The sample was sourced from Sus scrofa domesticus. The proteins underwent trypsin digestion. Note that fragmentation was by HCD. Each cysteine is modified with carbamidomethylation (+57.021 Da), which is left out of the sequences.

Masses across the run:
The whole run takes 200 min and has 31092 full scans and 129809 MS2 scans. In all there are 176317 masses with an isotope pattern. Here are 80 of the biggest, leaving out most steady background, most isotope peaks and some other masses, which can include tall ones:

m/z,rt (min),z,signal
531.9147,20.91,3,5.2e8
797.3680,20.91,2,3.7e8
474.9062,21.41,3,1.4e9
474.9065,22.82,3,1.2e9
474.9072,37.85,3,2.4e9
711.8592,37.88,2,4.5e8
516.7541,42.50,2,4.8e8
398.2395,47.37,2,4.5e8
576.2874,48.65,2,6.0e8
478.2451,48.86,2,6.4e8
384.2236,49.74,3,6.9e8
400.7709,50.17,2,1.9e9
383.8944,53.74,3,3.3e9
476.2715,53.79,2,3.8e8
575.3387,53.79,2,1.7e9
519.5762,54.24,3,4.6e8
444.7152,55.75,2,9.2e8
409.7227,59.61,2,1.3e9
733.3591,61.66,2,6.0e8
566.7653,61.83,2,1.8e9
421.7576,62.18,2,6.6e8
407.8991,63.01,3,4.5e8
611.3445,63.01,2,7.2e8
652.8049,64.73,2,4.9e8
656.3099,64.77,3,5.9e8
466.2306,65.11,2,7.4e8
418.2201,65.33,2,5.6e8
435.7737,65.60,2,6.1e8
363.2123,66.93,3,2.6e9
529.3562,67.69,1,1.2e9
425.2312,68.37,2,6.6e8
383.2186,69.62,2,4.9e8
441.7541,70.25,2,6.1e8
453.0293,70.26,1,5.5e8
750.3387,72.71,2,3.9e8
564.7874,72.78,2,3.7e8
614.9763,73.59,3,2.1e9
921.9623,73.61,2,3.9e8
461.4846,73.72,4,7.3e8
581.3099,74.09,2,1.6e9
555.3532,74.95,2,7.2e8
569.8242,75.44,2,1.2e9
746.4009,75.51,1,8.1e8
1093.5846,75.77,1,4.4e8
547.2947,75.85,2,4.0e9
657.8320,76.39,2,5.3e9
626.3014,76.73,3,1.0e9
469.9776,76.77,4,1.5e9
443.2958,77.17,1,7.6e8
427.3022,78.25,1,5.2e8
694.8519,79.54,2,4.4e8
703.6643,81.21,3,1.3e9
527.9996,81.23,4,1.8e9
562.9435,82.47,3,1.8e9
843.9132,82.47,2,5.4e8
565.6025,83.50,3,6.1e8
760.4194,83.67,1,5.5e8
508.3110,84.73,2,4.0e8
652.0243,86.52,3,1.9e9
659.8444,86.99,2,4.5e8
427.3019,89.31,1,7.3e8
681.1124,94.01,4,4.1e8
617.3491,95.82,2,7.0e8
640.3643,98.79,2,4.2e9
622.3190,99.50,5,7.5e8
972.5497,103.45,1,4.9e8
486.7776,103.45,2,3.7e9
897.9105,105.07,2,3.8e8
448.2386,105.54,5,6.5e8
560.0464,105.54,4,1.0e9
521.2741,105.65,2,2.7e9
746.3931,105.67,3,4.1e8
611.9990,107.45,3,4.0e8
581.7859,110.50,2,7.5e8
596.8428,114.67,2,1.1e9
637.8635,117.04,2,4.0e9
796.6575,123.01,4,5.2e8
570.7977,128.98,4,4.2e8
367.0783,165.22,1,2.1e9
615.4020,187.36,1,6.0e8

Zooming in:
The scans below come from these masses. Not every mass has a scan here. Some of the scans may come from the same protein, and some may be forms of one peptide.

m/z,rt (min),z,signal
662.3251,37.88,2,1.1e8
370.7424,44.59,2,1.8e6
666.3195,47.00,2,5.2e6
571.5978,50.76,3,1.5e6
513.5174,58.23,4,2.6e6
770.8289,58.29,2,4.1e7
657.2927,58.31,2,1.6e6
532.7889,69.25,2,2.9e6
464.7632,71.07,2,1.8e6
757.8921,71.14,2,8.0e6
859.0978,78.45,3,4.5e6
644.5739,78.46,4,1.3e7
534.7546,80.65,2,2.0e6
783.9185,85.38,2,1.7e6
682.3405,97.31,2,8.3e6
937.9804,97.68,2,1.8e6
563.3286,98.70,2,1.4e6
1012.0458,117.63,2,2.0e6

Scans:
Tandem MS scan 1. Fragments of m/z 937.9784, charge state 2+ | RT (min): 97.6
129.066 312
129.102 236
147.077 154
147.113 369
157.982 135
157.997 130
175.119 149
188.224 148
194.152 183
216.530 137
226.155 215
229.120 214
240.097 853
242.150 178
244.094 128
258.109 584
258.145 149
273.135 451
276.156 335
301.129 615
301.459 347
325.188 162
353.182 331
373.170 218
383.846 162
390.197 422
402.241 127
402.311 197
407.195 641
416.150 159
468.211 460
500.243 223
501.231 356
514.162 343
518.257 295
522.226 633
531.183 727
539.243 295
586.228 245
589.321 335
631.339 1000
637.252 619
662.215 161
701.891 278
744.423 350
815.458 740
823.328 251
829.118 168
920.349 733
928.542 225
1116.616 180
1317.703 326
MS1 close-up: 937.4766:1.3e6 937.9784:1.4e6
Best hit: EQLDASNSTIAILQNEK at M+1
Confidence in the match: 0.99
Marked peaks:
129.102,y1-H2O
147.113,y1
240.097,b2-H2O
242.150,int. QL
244.094,int. NE
258.109,b2
258.145,y2-H2O
276.156,y2
353.182,b3-H2O
373.170,y3-NH3
390.197,y3
468.211,b4-H2O
500.243,y4-H2O
501.231,y4-NH3
518.257,y4
539.243,b5-H2O
631.339,y5
744.423,y6
815.458,y7
928.542,y8
1116.616,y10
1317.703,y12

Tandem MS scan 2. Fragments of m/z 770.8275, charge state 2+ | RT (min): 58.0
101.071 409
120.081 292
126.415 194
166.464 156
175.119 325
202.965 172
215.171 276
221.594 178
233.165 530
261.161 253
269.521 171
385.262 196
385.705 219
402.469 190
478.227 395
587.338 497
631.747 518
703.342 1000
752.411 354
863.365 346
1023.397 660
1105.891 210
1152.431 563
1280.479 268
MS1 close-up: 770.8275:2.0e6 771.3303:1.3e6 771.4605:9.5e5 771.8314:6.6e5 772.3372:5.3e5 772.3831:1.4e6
Best hit: LFQECCPQSTDR
Confidence in the match: 0.99
Marked peaks:
101.071,imm(Q)
120.081,imm(F)
175.119,y1
233.165,a2
261.161,b2
478.227,y4
631.747,y10-H2O++
703.342,y6
863.365,y7
1023.397,y8
1152.431,y9
1280.479,y10

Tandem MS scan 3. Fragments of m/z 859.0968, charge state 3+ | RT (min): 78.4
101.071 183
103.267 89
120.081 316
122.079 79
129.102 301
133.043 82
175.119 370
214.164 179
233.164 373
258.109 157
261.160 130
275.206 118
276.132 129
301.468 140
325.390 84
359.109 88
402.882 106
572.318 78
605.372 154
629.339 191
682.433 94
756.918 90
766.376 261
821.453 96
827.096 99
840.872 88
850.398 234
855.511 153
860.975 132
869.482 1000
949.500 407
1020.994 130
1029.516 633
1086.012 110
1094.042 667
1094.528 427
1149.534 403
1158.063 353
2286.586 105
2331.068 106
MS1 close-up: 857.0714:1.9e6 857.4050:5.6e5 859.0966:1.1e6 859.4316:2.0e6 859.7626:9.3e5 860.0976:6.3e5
Best hit: LFQECCPQSTDRVVLIGGKPDR
Confidence in the match: 0.99
Marked peaks:
101.071,imm(Q)
120.081,imm(F)
133.043,imm(C(cam))
175.119,y1
233.164,a2
258.109,int. QE
261.160,b2
276.132,int. FQ
572.318,y5
605.372,y11++
629.339,y6
756.918,y14++
855.511,y8
860.975,y16-NH3++
869.482,y16++
949.500,y17++
1020.994,y18-NH3++
1029.516,y18++
1094.042,y19++
1149.534,y20-NH3++
1158.063,y20++

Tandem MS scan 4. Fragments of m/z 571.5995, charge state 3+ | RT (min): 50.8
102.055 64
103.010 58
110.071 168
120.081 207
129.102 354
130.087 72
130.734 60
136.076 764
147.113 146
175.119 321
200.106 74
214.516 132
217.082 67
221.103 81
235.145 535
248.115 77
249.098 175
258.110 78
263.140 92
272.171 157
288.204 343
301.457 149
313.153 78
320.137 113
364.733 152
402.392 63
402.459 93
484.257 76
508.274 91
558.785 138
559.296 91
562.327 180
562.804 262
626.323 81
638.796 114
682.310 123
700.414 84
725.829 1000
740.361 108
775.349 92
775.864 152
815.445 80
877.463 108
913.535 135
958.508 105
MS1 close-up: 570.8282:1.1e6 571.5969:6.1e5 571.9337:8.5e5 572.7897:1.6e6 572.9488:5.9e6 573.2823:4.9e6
Best hit: YVSSCSEQGTWRPR
Confidence in the match: 0.99
Marked peaks:
102.055,imm(E)
136.076,imm(Y)
175.119,y1
217.082,int. SE
235.145,a2
258.110,int. EQ
263.140,b2
272.171,y2
558.785,y9++
638.796,y10++
682.310,y11++
725.829,y12++
775.349,y13++

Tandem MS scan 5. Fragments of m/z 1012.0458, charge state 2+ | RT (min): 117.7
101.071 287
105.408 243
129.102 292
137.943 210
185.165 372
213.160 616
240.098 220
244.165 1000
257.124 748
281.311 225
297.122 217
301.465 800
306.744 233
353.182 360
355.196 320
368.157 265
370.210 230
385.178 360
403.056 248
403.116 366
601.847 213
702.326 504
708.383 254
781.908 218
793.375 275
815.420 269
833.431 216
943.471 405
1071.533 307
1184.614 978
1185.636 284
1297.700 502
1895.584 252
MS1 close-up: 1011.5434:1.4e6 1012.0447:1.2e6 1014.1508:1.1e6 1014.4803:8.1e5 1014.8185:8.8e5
Best hit: unidentified

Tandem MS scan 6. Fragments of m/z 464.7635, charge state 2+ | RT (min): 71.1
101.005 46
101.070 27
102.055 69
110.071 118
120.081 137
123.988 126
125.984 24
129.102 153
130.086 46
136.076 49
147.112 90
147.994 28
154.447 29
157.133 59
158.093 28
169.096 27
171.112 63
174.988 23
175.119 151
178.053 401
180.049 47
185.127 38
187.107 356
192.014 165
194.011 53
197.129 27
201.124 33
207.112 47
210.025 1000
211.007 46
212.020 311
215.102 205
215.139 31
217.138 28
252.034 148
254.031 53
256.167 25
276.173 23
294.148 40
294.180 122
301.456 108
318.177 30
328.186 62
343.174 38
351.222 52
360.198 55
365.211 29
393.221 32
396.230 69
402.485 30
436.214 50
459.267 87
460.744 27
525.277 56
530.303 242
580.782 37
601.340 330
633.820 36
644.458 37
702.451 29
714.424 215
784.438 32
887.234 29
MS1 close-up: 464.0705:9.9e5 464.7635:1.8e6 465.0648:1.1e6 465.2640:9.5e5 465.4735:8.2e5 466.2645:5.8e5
Best hit: DVLAAVGQR
Confidence in the match: 0.99
Marked peaks:
101.070,imm(Q)
158.093,y1-NH3
175.119,y1
187.107,a2
215.102,b2
256.167,int. LAA
328.186,b3
343.174,y3-NH3
360.198,y3
459.267,y4
530.303,y5
601.340,y6
714.424,y7

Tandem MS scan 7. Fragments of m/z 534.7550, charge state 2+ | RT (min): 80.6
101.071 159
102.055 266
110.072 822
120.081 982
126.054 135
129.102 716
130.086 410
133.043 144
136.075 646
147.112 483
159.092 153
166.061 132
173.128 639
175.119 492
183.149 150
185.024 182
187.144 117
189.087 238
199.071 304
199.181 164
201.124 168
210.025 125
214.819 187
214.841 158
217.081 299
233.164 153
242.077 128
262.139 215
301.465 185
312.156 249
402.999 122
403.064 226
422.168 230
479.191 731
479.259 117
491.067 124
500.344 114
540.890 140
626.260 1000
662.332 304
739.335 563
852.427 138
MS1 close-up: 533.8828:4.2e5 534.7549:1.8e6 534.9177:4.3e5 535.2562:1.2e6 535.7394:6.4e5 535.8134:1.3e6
Best hit: ESILFGCDK
Confidence in the match: 0.99
Marked peaks:
102.055,a1
120.081,imm(F)
129.102,y1-H2O
130.086,y1-NH3
133.043,imm(C(cam))
147.112,y1
173.128,int. SI-CO
189.087,a2
199.071,b2-H2O
201.124,int. SI
217.081,b2
262.139,y2
312.156,b3-H2O
422.168,y3
479.191,y4
626.260,y5
852.427,y7

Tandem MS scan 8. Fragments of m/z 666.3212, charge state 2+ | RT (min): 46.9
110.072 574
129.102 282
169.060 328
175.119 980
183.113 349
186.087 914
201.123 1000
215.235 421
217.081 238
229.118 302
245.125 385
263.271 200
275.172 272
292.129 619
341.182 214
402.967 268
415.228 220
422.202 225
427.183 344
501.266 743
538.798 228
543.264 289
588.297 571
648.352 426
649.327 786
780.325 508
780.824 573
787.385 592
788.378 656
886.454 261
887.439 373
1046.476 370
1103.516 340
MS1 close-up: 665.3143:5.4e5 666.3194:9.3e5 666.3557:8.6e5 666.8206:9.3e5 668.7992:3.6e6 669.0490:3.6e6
Best hit: EVTDVAESPEQK
Confidence in the match: 0.99
Marked peaks:
129.102,y1-H2O
201.123,a2
229.118,b2
275.172,y2
427.183,b4-H2O
501.266,y4
543.264,y10-H2O++
588.297,y5
788.378,y7
887.439,y8
1103.516,y10

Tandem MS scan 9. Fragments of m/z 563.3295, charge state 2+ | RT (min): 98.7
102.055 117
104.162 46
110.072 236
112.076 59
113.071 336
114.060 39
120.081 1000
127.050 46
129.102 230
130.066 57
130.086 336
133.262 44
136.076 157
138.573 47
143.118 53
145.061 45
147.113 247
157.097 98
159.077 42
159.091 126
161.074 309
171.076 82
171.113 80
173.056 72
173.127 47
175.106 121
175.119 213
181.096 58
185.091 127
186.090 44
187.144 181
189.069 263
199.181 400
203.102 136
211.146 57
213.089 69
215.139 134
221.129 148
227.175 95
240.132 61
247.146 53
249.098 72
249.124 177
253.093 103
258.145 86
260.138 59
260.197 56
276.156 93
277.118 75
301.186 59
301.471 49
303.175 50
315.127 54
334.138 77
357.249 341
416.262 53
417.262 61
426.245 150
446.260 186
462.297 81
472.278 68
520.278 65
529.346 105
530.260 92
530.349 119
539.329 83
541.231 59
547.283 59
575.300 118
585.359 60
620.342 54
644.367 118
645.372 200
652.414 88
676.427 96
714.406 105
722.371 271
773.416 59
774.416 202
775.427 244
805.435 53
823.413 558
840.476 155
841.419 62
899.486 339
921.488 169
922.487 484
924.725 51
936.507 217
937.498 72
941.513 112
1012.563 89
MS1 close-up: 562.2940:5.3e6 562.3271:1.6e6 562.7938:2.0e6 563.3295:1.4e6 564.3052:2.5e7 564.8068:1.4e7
Best hit: LLGQELDPLK
Confidence in the match: 0.99
Marked peaks:
102.055,imm(E)
129.102,y1-H2O
130.086,y1-NH3
147.113,y1
199.181,a2
227.175,b2
260.197,y2
357.249,y3
472.278,y4
585.359,y5
714.406,y6
899.486,y8
1012.563,y9
Likely interfering peptide: GMITFEGLEK, 2+, precursor 562.79. Ions: b2 189.069, y2 276.156, y4 446.260, y5 575.300, y6 722.371, y8 936.507

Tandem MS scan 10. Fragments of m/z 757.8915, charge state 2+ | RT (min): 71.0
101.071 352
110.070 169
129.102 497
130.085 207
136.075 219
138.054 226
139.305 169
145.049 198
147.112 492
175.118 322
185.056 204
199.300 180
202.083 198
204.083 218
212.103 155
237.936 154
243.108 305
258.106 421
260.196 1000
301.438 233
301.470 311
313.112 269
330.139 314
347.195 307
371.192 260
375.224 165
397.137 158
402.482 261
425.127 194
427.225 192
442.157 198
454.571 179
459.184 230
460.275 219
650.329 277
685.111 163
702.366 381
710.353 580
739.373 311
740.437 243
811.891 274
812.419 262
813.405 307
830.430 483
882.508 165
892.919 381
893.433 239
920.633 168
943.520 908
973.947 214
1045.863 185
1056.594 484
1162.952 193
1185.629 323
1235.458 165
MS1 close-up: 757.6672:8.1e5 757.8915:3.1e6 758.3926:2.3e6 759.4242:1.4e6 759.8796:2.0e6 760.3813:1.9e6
Best hit: SNQELLQNQLAEK
Confidence in the match: 0.99
Marked peaks:
101.071,imm(Q)
129.102,y1-H2O
130.085,y1-NH3
147.112,y1
185.056,b2-NH3
202.083,b2
313.112,b3-NH3
330.139,b3
347.195,y3
371.192,int. QEL
427.225,int. NQLA
442.157,b4-NH3
459.184,b4
460.275,y4
702.366,y6
812.419,y7-H2O
813.405,b7
830.430,y7
943.520,y8
1056.594,y9
1185.629,y10

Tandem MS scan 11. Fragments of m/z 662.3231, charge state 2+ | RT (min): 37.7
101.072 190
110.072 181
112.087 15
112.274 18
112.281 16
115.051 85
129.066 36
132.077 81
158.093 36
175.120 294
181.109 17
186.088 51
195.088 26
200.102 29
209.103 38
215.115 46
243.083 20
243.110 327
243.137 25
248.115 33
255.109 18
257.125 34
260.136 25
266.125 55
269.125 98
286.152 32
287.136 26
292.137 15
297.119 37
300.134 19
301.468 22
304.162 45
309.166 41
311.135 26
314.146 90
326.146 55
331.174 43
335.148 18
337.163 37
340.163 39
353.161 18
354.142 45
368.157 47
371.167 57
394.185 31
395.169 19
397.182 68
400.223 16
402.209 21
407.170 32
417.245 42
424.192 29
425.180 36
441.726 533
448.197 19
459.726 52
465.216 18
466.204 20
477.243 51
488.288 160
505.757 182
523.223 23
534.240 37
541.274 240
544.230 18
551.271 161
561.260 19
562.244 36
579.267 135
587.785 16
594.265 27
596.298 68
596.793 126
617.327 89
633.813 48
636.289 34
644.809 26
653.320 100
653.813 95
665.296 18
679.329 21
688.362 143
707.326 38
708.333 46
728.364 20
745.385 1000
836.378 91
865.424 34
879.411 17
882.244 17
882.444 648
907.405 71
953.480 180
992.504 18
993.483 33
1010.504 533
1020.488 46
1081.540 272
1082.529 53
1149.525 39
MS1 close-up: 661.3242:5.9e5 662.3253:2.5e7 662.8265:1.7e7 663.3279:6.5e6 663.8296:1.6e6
Best hit: no reliable match

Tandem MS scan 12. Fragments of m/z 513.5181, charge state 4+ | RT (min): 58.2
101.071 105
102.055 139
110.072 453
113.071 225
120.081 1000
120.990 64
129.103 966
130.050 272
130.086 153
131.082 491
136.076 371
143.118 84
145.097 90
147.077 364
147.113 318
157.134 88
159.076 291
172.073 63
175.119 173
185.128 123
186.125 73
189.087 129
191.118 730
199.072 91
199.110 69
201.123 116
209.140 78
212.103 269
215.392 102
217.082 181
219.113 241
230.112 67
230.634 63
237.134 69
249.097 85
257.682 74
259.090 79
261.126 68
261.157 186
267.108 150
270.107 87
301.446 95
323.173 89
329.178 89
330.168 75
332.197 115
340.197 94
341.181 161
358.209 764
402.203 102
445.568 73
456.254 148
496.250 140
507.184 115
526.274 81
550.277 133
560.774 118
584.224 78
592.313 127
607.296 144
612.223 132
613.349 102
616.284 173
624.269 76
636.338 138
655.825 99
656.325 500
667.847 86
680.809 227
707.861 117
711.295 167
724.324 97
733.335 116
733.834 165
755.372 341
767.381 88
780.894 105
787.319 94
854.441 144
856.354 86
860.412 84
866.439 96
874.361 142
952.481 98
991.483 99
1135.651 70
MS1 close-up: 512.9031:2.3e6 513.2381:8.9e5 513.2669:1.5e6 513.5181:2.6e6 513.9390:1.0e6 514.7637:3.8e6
Best hit: FIPPARSDPGLNEEVPANK
Confidence in the match: 0.55
Marked peaks:
102.055,imm(E)
120.081,imm(F)
129.103,y1-H2O
130.086,y1-NH3
131.082,y2++
147.113,y1
261.157,b2
270.107,int. DPG
329.178,y6++
332.197,y3
340.197,b3-H2O
358.209,b3
866.439,b8-H2O
952.481,y18++

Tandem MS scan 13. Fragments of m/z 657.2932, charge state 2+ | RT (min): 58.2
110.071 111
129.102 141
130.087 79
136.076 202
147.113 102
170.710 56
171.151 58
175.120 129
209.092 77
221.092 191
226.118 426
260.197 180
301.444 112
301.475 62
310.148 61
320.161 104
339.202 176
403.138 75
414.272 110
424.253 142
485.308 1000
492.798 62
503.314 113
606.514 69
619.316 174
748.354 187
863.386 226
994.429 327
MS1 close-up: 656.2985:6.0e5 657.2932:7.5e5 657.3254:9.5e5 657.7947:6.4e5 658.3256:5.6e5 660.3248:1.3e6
Best hit: YGVMDESTAQGR
Confidence in the match: 0.99
Marked peaks:
136.076,imm(Y)
175.120,y1
221.092,b2
320.161,b3
619.316,y6
748.354,y7
863.386,y8
994.429,y9

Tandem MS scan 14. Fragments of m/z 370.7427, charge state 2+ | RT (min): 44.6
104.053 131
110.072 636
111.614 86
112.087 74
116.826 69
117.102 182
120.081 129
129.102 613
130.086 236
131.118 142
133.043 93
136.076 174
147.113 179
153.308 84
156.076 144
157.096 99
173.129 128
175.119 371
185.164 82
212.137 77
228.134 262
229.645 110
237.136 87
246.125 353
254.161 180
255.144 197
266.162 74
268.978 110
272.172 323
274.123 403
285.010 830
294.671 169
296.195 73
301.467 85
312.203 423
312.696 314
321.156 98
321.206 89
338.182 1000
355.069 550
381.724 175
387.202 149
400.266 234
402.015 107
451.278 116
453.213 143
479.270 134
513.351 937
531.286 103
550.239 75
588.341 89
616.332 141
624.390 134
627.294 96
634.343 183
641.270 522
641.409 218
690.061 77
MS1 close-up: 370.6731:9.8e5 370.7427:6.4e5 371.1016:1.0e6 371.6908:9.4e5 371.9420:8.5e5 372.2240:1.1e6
Best hit: VGALKPR
Confidence in the match: 0.99
Marked peaks:
112.087,imm(R-NH3)
129.102,a2
157.096,b2
175.119,y1
228.134,b3
254.161,y2-H2O
255.144,y2-NH3
272.172,y2
312.696,y6-NH3++
321.206,y6++
400.266,y3
513.351,y4
624.390,y6-NH3
641.409,y6

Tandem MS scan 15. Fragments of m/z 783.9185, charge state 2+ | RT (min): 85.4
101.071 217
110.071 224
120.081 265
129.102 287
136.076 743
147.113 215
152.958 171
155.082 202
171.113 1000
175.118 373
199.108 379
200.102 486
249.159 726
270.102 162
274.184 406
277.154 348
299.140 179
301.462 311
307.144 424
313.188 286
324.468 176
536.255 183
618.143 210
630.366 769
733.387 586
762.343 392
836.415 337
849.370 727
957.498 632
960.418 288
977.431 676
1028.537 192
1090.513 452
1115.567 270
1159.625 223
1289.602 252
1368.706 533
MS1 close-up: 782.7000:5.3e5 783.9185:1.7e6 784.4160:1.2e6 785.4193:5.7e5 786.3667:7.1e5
Best hit: TPPGVSAPTEPLLCK
Confidence in the match: 0.90
Marked peaks:
129.102,y1-H2O
147.113,y1
171.113,a2
199.108,b2
307.144,y2
630.366,y5
733.387,y14++
957.498,y8
1028.537,y9
1115.567,y10
1368.706,y13

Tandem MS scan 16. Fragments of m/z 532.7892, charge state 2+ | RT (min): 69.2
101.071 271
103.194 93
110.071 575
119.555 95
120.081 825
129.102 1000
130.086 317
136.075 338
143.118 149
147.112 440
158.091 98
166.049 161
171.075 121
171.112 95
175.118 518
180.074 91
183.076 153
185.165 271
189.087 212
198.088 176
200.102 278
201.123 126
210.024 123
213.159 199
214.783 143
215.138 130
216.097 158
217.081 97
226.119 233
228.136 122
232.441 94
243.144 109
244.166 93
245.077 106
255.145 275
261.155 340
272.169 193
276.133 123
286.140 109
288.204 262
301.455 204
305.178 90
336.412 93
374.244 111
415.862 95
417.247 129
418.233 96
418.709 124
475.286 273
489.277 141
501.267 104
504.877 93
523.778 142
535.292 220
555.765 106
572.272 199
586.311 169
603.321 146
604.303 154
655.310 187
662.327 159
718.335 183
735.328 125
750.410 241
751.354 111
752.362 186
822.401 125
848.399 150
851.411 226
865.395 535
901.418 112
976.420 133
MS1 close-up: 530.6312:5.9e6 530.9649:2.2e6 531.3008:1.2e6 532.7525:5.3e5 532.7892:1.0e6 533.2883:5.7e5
Best hit: QSVFQTLNK
Confidence in the match: 0.99
Marked peaks:
101.071,a1
120.081,imm(F)
129.102,y1-H2O
130.086,y1-NH3
147.112,y1
198.088,b2-H2O
216.097,b2
243.144,y2-H2O
261.155,y2
475.286,y4
523.778,prec-H2O++
586.311,y5-NH3
750.410,y6

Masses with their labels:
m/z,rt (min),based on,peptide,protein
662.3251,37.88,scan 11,not assigned,-
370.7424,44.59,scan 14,VGALKPR,Protein transport protein Sec24A isoform 1 (A0A480Y328)
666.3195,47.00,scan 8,EVTDVAESPEQK,SMCT1
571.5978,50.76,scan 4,YVSSCSEQGTWRPR,C4BPA
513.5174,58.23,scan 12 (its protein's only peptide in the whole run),FIPPARSDPGLNEEVPANK (uncertain),"DNA repair and recombination protein RAD54B (A0A480DJ96), if the peptide is right (rests on one peptide)"
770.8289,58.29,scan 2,LFQECCPQSTDR,HNRNPK
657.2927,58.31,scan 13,YGVMDESTAQGR,DHRS7B
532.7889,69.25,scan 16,QSVFQTLNK,SMCT1
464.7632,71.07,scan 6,DVLAAVGQR,DHRS7B
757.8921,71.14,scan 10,SNQELLQNQLAEK,General vesicular transport factor p115 (A0A480JSR1)
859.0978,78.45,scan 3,LFQECCPQSTDRVVLIGGKPDR,HNRNPK
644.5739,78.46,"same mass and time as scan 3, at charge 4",LFQECCPQSTDRVVLIGGKPDR,HNRNPK
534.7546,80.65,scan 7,ESILFGCDK,C4BPA
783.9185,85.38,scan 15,TPPGVSAPTEPLLCK,RBMS1
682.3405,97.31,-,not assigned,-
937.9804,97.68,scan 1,EQLDASNSTIAILQNEK at M+1,General vesicular transport factor p115 (A0A480JSR1)
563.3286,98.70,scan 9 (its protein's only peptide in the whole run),LLGQELDPLK,KYAT1 (rests on one peptide)
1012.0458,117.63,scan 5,not assigned,-

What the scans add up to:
- Scans 1 and 10: 2 peptides of General vesicular transport factor p115 (A0A480JSR1). These scans cover residues 755-767 and 888-904 of its 974 residues.
- Scans 2 and 3: 2 peptides of Heterogeneous nuclear ribonucleoprotein K (HNRNPK, A0A8D0RY22). These scans cover residues 180-201 of its 464 residues.
- Scans 4 and 7: 2 peptides of Complement component 4 binding protein alpha (C4BPA, A0A8D2BMT2). These scans cover residues 275-283 and 422-435 of its 615 residues.
- Scans 6 and 13: 2 peptides of Dehydrogenase/reductase SDR family member 7B (DHRS7B, A0A8D0RQB6). These scans cover residues 502-513 and 521-529 of its 571 residues.
- Scans 8 and 16: 2 peptides of Monocarboxylate transporter 1 (SMCT1, B2CZF5). These scans cover residues 243-251 and 477-488 of its 501 residues.